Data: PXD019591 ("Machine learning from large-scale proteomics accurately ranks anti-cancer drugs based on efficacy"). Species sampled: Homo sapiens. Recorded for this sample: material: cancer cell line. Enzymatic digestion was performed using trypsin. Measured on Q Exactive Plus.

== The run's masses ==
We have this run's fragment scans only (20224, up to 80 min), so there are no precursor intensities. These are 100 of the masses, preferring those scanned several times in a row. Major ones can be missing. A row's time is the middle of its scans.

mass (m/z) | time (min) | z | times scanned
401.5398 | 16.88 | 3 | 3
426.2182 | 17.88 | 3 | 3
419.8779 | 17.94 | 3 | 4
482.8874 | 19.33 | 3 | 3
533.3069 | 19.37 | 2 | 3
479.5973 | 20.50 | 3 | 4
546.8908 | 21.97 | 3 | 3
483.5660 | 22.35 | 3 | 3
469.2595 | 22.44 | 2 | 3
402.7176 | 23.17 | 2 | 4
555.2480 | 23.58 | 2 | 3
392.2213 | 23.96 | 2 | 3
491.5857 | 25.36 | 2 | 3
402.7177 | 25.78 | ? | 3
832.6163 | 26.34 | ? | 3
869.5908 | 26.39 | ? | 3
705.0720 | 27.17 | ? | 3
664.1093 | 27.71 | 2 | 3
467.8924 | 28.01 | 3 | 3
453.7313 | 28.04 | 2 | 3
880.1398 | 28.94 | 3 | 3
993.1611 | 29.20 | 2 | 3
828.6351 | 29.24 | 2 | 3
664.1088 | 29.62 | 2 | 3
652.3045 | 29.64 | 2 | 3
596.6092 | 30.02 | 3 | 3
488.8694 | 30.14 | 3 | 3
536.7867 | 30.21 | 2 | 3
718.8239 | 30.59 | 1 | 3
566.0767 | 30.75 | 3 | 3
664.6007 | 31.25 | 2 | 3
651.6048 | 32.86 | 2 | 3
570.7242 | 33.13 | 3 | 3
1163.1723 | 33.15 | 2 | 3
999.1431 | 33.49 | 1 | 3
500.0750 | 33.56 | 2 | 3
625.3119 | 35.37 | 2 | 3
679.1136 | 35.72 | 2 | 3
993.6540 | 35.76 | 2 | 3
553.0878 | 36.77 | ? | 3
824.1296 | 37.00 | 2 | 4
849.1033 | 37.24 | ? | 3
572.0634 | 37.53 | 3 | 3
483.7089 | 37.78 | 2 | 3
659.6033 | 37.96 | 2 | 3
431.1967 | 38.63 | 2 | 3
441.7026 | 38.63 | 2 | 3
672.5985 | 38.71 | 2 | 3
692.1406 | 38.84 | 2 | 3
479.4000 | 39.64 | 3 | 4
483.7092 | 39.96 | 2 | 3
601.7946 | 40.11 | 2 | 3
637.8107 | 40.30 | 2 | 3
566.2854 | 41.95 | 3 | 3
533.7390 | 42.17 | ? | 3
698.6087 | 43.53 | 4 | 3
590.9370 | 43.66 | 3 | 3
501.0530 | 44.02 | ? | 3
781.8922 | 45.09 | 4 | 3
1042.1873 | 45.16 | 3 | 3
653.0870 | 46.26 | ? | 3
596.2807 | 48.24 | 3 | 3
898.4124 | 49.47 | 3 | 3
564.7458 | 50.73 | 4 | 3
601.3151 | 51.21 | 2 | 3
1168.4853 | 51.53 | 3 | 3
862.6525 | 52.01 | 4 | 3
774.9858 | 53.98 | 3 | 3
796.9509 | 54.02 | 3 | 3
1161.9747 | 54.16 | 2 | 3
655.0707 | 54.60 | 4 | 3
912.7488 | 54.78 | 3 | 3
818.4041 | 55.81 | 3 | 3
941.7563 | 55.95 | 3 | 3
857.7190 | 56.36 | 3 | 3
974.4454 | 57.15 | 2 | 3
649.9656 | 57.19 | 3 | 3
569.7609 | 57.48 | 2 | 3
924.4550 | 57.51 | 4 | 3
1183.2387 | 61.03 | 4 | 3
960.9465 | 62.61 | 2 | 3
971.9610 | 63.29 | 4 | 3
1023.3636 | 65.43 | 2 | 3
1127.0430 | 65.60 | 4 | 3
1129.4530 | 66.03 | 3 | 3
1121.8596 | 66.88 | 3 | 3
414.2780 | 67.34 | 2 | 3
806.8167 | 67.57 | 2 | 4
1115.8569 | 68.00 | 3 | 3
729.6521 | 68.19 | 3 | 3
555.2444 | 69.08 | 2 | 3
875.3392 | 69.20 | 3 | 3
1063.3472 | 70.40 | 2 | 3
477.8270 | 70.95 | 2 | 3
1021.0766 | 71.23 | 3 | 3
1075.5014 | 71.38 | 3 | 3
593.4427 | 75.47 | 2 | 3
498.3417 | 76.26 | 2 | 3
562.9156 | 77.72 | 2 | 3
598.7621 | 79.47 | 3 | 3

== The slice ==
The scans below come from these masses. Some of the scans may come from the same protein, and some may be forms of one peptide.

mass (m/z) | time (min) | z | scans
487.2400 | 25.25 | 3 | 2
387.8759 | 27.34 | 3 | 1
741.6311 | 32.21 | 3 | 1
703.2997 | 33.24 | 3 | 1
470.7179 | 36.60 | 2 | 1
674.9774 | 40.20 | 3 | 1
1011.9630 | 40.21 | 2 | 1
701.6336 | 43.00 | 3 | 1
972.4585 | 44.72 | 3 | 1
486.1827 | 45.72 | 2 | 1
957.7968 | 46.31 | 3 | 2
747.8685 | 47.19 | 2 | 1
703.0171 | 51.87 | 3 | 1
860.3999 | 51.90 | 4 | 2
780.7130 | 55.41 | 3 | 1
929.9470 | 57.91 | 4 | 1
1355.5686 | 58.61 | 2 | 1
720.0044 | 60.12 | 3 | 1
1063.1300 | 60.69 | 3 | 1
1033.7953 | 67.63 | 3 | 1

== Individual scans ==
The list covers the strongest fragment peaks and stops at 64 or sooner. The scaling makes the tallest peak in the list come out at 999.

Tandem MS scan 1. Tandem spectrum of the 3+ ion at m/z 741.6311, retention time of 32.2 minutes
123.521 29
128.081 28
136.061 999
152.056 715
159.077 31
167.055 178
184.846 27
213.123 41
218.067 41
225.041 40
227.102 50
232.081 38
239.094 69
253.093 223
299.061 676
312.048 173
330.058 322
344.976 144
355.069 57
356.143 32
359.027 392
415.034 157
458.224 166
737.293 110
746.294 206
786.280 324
Best match: DHMNASAQGHS[+79.9663]PEEPPPPSSA (confidence 45%); or DHMNAS[+79.9663]AQGHSPEEPPPPSSA (confidence 10%)
Ion assignments for the leading candidate:
y2-H2O	159.077
b2	253.093
a3	356.143
y5	458.224
b14-H3PO4 2+	737.293
b14 2+	786.280

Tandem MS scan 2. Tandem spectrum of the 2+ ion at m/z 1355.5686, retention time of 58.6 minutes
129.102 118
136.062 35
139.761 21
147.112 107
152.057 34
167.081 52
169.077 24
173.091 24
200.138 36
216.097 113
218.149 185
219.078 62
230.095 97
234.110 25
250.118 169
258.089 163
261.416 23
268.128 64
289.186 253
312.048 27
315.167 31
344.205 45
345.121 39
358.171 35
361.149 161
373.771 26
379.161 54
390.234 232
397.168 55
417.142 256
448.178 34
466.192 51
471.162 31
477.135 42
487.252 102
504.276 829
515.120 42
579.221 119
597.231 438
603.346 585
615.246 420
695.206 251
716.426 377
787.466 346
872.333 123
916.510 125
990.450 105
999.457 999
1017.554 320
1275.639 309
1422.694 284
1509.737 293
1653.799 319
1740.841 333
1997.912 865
Best match: MSES[+79.9663]PTPC[+57.0215]SGSSFEETEALVNTAAK (confidence 95%)
Ion assignments:
y1-H2O	129.102
y1	147.112
int(TA)	173.091
y2-H2O	200.138
int(NT)	216.097
y2	218.149
b2	219.078
int(PC[+57.0215]-CO)	230.095
int(PC[+57.0215])	258.089
y3	289.186
int(VNT)	315.167
int(PC[+57.0215]S)	345.121
int(NTAA)	358.171
int(GSSF)	379.161
y4	390.234
b4-H3PO4	417.142
y5-NH3	487.252
y5	504.276
b4	515.120
y6	603.346
b6-H3PO4	615.246
b6-H2O	695.206
y7	716.426
y8	787.466
b8-H3PO4	872.333
y9	916.510
y19-H2O 2+	990.450
y19 2+	999.457
y10	1017.554
y12	1275.639
y13	1422.694
y14	1509.737
y16	1653.799
y17	1740.841
y19	1997.912

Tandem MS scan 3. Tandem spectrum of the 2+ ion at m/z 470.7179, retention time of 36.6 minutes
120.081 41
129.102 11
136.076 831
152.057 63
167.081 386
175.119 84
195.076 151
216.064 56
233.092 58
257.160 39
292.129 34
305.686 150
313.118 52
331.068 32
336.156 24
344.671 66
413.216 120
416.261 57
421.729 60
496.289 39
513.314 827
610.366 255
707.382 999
Best match: YS[+79.9663]PPIQR (confidence 98%)
Ion assignments:
Y immonium	136.076
y1	175.119
b2-H3PO4	233.092
y4 2+	257.160
y5 2+	305.686
b2	331.068
y3	416.261
prec-H3PO4 2+	421.729
y4-NH3	496.289
y4	513.314
y5	610.366

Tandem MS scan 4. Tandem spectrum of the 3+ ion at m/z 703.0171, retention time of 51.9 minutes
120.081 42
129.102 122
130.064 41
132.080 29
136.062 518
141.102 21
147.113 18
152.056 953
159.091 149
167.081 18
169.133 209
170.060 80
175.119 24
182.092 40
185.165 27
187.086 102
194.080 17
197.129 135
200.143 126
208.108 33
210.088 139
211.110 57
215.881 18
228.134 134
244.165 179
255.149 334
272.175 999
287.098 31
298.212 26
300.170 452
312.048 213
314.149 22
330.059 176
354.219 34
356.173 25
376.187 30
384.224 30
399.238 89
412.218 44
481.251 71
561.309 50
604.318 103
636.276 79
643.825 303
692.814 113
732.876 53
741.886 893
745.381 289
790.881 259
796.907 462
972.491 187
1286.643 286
Best match: WIVQPVSGAVYDRPGAS[+79.9663]PK (confidence 99%)
Ion assignments:
y1-H2O	129.102
y1	147.113
W immonium	159.091
int(PV-CO)	169.133
int(PV)	197.129
int(VQ)	228.134
y2	244.165
a2	272.175
b2	300.170
y4-H3PO4	384.224
b3	399.238
int(QPVS)	412.218
y6	636.276
y13-H3PO4 2+	643.825
y13 2+	692.814
y15-H3PO4 2+	741.886
y15 2+	790.881
y9-H3PO4	972.491
y13-H3PO4	1286.643

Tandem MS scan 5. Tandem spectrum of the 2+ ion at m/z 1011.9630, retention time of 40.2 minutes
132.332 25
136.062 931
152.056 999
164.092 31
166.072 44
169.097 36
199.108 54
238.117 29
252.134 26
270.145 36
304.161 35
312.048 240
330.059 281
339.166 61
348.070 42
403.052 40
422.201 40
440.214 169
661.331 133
Best match: TPASTPVSGTPQAS[+79.9663]PM[+15.9949]IER (confidence 35%); or TPASTPVSGT[+79.9663]PQASPM[+15.9949]IER (confidence 10%); or TPAS[+79.9663]TPVSGTPQASPM[+15.9949]IER (confidence 5%)
Ion assignments for the leading candidate:
b2	199.108
b3-H2O	252.134
b3	270.145
y2	304.161
b4-H2O	339.166
b5-H2O	440.214
y5	661.331

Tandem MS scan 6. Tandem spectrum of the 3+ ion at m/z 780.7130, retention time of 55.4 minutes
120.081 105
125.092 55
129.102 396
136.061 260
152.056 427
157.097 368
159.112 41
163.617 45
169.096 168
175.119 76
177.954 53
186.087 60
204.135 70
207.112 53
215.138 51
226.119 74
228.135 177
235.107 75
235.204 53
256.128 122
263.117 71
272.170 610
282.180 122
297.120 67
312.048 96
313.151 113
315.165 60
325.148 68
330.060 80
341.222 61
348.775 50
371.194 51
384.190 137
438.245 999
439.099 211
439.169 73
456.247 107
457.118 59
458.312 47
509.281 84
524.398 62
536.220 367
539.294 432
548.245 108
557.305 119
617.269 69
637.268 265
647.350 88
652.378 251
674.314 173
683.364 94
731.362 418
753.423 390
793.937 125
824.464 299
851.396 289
Best match: GVASSPAISFGQQSTATLTPS[+79.9663]PR (confidence 99%)
Ion assignments:
F immonium	120.081
a2	129.102
b2	157.097
int(PA)	169.096
y1	175.119
int(GQ)	186.087
int(SF-CO)	207.112
int(TL)	215.138
b3	228.135
int(SF)	235.107
int(SPA)	256.128
y2	272.170
int(PAI)	282.180
b4	315.165
b5-H2O	384.190
y4-H3PO4	438.245
y3	439.169
y4	536.220
y5-H3PO4	539.294
y5	637.268
y6-H3PO4	652.378
b8	683.364
y7-H3PO4	753.423
y8-H3PO4	824.464
y7	851.396

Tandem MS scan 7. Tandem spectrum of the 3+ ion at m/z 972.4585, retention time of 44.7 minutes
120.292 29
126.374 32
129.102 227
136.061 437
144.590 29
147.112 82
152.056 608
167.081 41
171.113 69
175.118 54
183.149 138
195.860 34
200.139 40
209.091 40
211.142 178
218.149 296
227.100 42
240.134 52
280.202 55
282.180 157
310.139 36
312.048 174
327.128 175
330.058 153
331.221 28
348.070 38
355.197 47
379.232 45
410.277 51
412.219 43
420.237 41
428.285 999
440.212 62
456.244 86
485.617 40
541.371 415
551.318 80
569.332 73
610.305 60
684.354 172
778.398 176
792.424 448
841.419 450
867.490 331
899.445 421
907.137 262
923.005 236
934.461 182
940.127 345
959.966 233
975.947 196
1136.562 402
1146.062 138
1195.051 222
Best match: TPEKLDNTPAS[+79.9663]PPRS[+79.9663]PAEPNDIPIAK (confidence 90%)
Ion assignments:
y1-H2O	129.102
y1	147.112
a2	171.113
int(IP-CO)	183.149
y2-H2O	200.139
int(PE-H2O)	209.091
int(IP)	211.142
y2	218.149
int(PE)	227.100
int(PIA)	282.180
b3-H2O	310.139
int(PND)	327.128
int(PEK)	355.197
y4-H2O	410.277
y4	428.285
int(PNDI)	440.212
b4	456.244
y5	541.371
b5-H2O	551.318
b5	569.332
b6	684.354
y15-H3PO4 2+	792.424
y15 2+	841.419
y8	867.490
b8	899.445
y18-H3PO4 2+	959.966
b18-H3PO4 2+	975.947
b11-H3PO4	1136.562

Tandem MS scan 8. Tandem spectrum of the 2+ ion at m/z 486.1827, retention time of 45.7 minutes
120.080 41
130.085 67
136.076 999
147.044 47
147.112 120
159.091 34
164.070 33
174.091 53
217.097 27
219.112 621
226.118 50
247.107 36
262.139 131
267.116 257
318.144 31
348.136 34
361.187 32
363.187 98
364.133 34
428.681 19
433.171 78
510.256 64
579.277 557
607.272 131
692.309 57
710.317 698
Best match: YMS[+79.9663]FTDK (confidence 99%)
Ion assignments:
F immonium	120.080
y1-NH3	130.085
Y immonium	136.076
y1	147.112
y2	262.139
a2	267.116
y3	363.187
b3-H3PO4	364.133
y4	510.256
y5-H3PO4	579.277
y6-H3PO4	710.317

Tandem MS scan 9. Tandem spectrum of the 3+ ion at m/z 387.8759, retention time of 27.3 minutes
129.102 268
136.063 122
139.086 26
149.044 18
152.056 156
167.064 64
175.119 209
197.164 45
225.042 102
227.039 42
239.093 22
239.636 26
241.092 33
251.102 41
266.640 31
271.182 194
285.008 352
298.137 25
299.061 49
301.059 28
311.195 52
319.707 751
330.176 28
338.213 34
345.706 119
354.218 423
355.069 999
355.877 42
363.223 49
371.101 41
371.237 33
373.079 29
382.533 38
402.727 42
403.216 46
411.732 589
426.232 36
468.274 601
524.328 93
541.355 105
Best match: KIDS[+79.9663]PPIRR (confidence 99%)
Ion assignments:
y1	175.119
y4 2+	271.182
y5-NH3 2+	311.195
y5 2+	319.707
y6-H3PO4 2+	354.218
y7-H3PO4 2+	411.732
b4-H3PO4	426.232
y8-H3PO4 2+	468.274
y4-NH3	524.328
y4	541.355

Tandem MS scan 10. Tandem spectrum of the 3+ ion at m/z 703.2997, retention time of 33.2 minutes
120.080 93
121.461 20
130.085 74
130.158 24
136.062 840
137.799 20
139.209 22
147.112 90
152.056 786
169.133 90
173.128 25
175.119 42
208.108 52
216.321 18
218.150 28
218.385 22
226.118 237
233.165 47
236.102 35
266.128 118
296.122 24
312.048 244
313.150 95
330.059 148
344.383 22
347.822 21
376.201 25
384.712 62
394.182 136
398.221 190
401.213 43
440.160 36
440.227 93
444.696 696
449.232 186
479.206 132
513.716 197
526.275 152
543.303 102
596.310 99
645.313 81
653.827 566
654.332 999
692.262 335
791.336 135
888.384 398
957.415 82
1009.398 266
Best match: FIHQQPQSSS[+79.9663]PVY[+79.9663]GSSAK (confidence 90%); or FIHQQPQS[+79.9663]SSPVY[+79.9663]GSSAK (confidence 5%)
Ion assignments for the leading candidate:
F immonium	120.080
y1-NH3	130.085
y1	147.112
y2	218.150
int(QP)	226.118
a2	233.165
int(PQS)	313.150
b6 2+	376.201
int(HQQ)	394.182
b3	398.221
int(PVY[+79.9663])	440.160
b7 2+	440.227
y8 2+	444.696
y5	449.232
y9-H3PO4 2+	479.206
b4	526.275
b5	654.332
y6	692.262
y7	791.336
y8	888.384
y9-H3PO4	957.415

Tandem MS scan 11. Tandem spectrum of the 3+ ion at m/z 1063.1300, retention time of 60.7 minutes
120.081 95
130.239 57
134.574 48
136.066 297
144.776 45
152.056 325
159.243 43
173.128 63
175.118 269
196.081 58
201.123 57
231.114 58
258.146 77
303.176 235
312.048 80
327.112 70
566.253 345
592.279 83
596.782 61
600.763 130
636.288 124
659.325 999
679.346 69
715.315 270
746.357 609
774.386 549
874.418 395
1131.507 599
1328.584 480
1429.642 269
Best match: GSFSGRLS[+79.9663]PAYSLGSLTGAS[+79.9663]PC[+57.0215]QSPC[+57.0215]VQR (confidence 70%); or GSFS[+79.9663]GRLSPAYSLGSLTGAS[+79.9663]PC[+57.0215]QSPC[+57.0215]VQR (confidence 5%); or GS[+79.9663]FSGRLSPAYSLGSLTGAS[+79.9663]PC[+57.0215]QSPC[+57.0215]VQR (confidence 5%)
Ion assignments for the leading candidate:
F immonium	120.081
int(SL-CO)	173.128
y1	175.118
int(SL)	201.123
y2	303.176
y9 2+	566.253
b6	592.279
b12-H3PO4 2+	596.782
y10-H3PO4 2+	600.763
y11-H3PO4 2+	636.288
y5	659.325
y13-H3PO4 2+	715.315
y6	746.357
b8-H3PO4	774.386
y7	874.418
y9	1131.507
y12-H3PO4	1328.584

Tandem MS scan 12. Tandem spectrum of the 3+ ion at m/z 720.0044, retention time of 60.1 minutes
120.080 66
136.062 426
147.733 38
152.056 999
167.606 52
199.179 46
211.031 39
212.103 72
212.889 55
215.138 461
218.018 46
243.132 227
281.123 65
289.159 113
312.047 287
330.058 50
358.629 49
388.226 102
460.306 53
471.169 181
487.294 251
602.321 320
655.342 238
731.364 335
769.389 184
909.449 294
Best match: LEPNS[+79.9663]PMHGGTLLEDVVGGR (confidence 90%)
Ion assignments:
int(PN)	212.103
a2	215.138
b2	243.132
y3	289.159
y4	388.226
y5	487.294
y6	602.321
y13 2+	655.342
y7	731.364
y15 2+	769.389
y18-H3PO4 2+	909.449

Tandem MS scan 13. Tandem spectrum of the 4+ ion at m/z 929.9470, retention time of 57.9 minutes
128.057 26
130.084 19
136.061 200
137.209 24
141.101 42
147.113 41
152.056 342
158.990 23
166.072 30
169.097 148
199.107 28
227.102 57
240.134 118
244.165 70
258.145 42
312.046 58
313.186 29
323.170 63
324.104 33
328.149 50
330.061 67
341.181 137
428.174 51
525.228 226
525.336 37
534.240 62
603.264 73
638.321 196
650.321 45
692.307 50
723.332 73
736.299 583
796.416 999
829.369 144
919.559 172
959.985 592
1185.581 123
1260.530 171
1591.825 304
Best match: RS[+79.9663]PLSDPPSQDPTPAATPETPPVISAVVHATDEEK (confidence 90%)
Ion assignments:
y1-NH3	130.084
int(PA-CO)	141.101
y1	147.113
int(PA)	169.097
int(PT)	199.107
int(PE)	227.102
int(PAA)	240.134
y2-H2O	258.145
b2	324.104
int(TPE)	328.149
int(TPAA)	341.181
int(PSQD)	428.174
int(PPSQD)	525.228
b4	534.240
b5-H2O	603.264
b6-H3PO4	638.321
y6	692.307
b6	736.299
y15 2+	796.416
y7	829.369
y18 2+	959.985
y11	1185.581
b11	1260.530
y15	1591.825

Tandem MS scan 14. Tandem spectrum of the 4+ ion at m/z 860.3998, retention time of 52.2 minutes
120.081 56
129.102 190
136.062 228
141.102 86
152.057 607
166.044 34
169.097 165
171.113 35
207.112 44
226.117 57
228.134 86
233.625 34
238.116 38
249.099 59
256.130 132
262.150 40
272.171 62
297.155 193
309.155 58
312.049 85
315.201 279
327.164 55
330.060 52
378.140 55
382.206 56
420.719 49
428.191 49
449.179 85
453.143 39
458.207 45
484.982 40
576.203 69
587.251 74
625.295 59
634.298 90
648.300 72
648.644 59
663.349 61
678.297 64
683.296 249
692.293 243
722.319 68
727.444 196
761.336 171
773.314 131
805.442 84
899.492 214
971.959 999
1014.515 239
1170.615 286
Best match: T[+79.9663]PSSPSKSPASFEIPASAMEAN[+0.9840]GVDGDGLNKPAK (confidence 60%)
Ion assignments:
F immonium	120.081
y1-H2O	129.102
int(PA-CO)	141.102
int(PA)	169.097
int(GL)	171.113
int(LN)	228.134
int(SPA-H2O)	238.116
int(SPA)	256.130
y3	315.201
int(PASA)	327.164
int(PASAM)	458.207
int(PASAME)	587.251
b13 2+	692.293
y7	727.444
y9	899.492
y20 2+	971.959
y10	1014.515
y12	1170.615

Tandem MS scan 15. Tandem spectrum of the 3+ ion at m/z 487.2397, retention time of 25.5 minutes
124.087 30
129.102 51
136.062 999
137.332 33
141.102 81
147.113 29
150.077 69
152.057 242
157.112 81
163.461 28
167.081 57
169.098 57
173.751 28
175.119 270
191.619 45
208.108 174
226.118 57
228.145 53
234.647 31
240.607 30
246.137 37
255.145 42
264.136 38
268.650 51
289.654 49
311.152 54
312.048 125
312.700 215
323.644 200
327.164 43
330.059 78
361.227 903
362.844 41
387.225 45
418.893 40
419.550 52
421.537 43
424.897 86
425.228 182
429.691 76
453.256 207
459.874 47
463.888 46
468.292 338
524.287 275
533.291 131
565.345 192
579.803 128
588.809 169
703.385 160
Best match: unknown

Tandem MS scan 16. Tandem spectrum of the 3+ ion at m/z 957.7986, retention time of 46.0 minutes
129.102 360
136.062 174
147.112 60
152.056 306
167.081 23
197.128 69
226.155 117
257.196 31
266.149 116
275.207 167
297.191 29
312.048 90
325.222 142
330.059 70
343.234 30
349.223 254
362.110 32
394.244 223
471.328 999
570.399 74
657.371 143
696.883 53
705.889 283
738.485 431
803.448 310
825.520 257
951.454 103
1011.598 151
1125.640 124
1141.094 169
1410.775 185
Best match: KPPAPPS[+79.9663]PVQSQS[+79.9663]PSTNWSPAVPVKK (confidence 65%); or KPPAPPS[+79.9663]PVQS[+79.9663]QSPSTNWSPAVPVKK (confidence 15%); or KPPAPPSPVQS[+79.9663]QS[+79.9663]PSTNWSPAVPVKK (confidence 10%)
Ion assignments for the leading candidate:
y1-H2O	129.102
y1	147.112
int(PV)	197.128
b2	226.155
y2-H2O	257.196
int(PPA)	266.149
y2	275.207
int(PVK)	325.222
int(PPS[+79.9663])	362.110
b4	394.244
y4	471.328
y5	570.399
y13-H2O 2+	696.883
y13 2+	705.889
y7	738.485
y8	825.520
y9	1011.598
y10	1125.640
y13	1410.775

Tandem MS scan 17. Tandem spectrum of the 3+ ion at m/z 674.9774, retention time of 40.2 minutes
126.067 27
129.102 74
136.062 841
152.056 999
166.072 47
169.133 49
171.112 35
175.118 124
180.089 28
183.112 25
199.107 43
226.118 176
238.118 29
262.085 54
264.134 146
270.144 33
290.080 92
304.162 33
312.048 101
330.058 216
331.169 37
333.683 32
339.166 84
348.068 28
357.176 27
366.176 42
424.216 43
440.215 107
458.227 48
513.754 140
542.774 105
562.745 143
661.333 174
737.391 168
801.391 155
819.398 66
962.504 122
Best match: TPASTPVSGTPQAS[+79.9663]PM[+15.9949]IER (confidence 99%)
Ion assignments:
a2	171.112
y1	175.118
b2	199.107
b3	270.144
y2	304.162
y5 2+	331.169
b4-H2O	339.166
b4	357.176
b5-H2O	440.215
b5	458.227
y9-H3PO4 2+	513.754
y9 2+	562.745
y5	661.333
y7-H3PO4	801.391

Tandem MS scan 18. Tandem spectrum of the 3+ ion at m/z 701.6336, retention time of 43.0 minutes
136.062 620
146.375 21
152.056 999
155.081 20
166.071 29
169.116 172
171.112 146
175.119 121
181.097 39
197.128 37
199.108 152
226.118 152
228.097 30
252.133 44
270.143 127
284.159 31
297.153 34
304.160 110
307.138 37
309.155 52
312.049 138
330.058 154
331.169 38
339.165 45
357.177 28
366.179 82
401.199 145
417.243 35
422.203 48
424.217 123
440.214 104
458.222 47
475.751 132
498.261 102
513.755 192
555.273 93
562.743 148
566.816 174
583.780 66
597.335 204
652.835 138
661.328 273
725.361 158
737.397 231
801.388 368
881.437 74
Against scan 17, the neutral mass is about 79.97 Da heavier. Recurring here: that scan's b3, b4, b5, y1, y2, y5, y5 2+ and y9 2+.
Best match: TPASTPVS[+79.9663]GTPQAS[+79.9663]PM[+15.9949]IER (confidence 65%); or TPASTPVSGT[+79.9663]PQAS[+79.9663]PM[+15.9949]IER (confidence 30%)
Ion assignments for the leading candidate:
a2	171.112
y1	175.119
b2-H2O	181.097
b2	199.108
b3-H2O	252.133
b3	270.143
int(PQA)	297.153
y2	304.160
y5 2+	331.169
b4-H2O	339.165
b4	357.177
y7-H3PO4 2+	401.199
y3	417.243
b5-H2O	440.214
b5	458.222
y9-H3PO4 2+	513.755
b6	555.273
y9 2+	562.743
y5-CH4SO	597.335
y5	661.328
y7-H3PO4	801.388
b10-H3PO4	881.437

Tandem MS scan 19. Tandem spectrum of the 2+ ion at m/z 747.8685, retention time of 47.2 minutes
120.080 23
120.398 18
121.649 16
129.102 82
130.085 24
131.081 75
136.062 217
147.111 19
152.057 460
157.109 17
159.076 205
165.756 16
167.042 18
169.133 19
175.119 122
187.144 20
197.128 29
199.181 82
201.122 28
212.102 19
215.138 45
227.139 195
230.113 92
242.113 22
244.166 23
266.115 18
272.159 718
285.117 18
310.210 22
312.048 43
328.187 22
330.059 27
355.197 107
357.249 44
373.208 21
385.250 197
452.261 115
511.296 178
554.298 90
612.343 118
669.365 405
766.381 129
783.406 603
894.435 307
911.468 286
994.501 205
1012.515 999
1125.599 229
Best match: SALLTQNGTGS[+79.9663]LPR (confidence 90%)
Ion assignments:
a2	131.081
y1-H2O	157.109
b2	159.076
y1	175.119
int(LT-CO)	187.144
int(LT-H2O)	197.128
int(TQ-H2O)	212.102
int(LT)	215.138
int(TQ)	230.113
a3	244.166
b3	272.159
a4	357.249
b4	385.250
y5-H3PO4	511.296
y6-H3PO4	612.343
y7-H3PO4	669.365
y8-H3PO4	783.406
y9-H3PO4	911.468
b11-H3PO4	1012.515
b12-H3PO4	1125.599

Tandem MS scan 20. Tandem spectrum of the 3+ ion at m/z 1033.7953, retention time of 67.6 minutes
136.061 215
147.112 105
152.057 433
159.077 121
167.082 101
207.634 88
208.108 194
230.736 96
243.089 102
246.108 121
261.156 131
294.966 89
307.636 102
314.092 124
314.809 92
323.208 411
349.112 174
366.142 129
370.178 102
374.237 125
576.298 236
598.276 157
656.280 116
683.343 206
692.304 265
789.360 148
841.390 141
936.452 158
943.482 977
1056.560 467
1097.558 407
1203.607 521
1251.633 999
Best match: TGSSS[+79.9663]PPGGPPKPGSQLDSMLGS[+79.9663]LQSDLNK (confidence 75%); or TGSS[+79.9663]SPPGGPPKPGSQLDSMLGS[+79.9663]LQSDLNK (confidence 10%)
Ion assignments for the leading candidate:
y1	147.112
b2	159.077
b3	246.108
y2	261.156
int(PPK)	323.208
y3	374.237
y5	576.298
y18-H3PO4 2+	936.452
y9-H3PO4	943.482
y10-H3PO4	1056.560
y21-H3PO4 2+	1097.558
y25-H3PO4 2+	1251.633

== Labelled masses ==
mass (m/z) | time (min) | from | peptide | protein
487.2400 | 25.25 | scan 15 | unassigned | -
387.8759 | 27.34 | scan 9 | KIDS[+79.9663]PPIRR | SRGAP1
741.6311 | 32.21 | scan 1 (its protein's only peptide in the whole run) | DHMNASAQGHS[+79.9663]PEEPPPPSSA (only a guess) | BORCS8, if the peptide is right (rests on one peptide)
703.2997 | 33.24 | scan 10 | FIHQQPQSSS[+79.9663]PVY[+79.9663]GSSAK (site uncertain) | PXN
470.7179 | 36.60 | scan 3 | YS[+79.9663]PPIQR | SRRM1
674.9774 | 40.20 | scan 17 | TPASTPVSGTPQAS[+79.9663]PM[+15.9949]IER | BAIAP2L1
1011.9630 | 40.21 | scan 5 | TPASTPVSGTPQAS[+79.9663]PM[+15.9949]IER (only a guess) | BAIAP2L1, if the peptide is right
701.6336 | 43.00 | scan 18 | TPASTPVS[+79.9663]GTPQAS[+79.9663]PM[+15.9949]IER (site uncertain) | BAIAP2L1
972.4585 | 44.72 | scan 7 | TPEKLDNTPAS[+79.9663]PPRS[+79.9663]PAEPNDIPIAK | TACC2
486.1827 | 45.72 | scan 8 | YMS[+79.9663]FTDK | PAK1
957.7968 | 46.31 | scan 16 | KPPAPPS[+79.9663]PVQSQS[+79.9663]PSTNWSPAVPVKK (site uncertain) | SRRM1
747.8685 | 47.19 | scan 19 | SALLTQNGTGS[+79.9663]LPR | PHLDB1
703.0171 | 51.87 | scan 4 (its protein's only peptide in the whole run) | WIVQPVSGAVYDRPGAS[+79.9663]PK | NUP160 (rests on one peptide)
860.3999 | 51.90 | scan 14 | T[+79.9663]PSSPSKSPASFEIPASAMEAN[+0.9840]GVDGDGLNKPAK (uncertain) | TACC2, if the peptide is right
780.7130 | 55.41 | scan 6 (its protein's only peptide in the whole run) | GVASSPAISFGQQSTATLTPS[+79.9663]PR | ROBO2 (rests on one peptide)
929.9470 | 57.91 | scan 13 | RS[+79.9663]PLSDPPSQDPTPAATPETPPVISAVVHATDEEK | TACC2
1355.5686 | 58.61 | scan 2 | MSES[+79.9663]PTPC[+57.0215]SGSSFEETEALVNTAAK | TACC2
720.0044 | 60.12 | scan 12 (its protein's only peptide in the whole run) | LEPNS[+79.9663]PMHGGTLLEDVVGGR | HAUS6 (rests on one peptide)
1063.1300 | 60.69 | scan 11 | GSFSGRLS[+79.9663]PAYSLGSLTGAS[+79.9663]PC[+57.0215]QSPC[+57.0215]VQR (site uncertain) | PHLDB1
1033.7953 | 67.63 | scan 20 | TGSSS[+79.9663]PPGGPPKPGSQLDSMLGS[+79.9663]LQSDLNK (site uncertain) | PXN

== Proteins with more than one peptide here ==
- Scans 2, 7 and 13: 3 peptides of Transforming acidic coiled-coil-containing protein 2 (TACC2, O95359). These scans cover residues 2307-2332, 2439-2473 and 2566-2590 of its 2948 residues. Scan 14 may belong here too.
- Scans 3 and 16: 2 peptides of Serine/arginine repetitive matrix protein 1 (SRRM1, Q8IYB3). These scans cover residues 596-602 and 763-788 of its 904 residues.
- Scans 10 and 20: 2 peptides of Paxillin (PXN, P49023). These scans cover residues 76-93 and 318-347 of its 591 residues.
- Scans 11 and 19: 2 peptides of Pleckstrin homology-like domain family B member 1 (PHLDB1, Q86UU1). These scans cover residues 532-560 and 1007-1020 of its 1377 residues.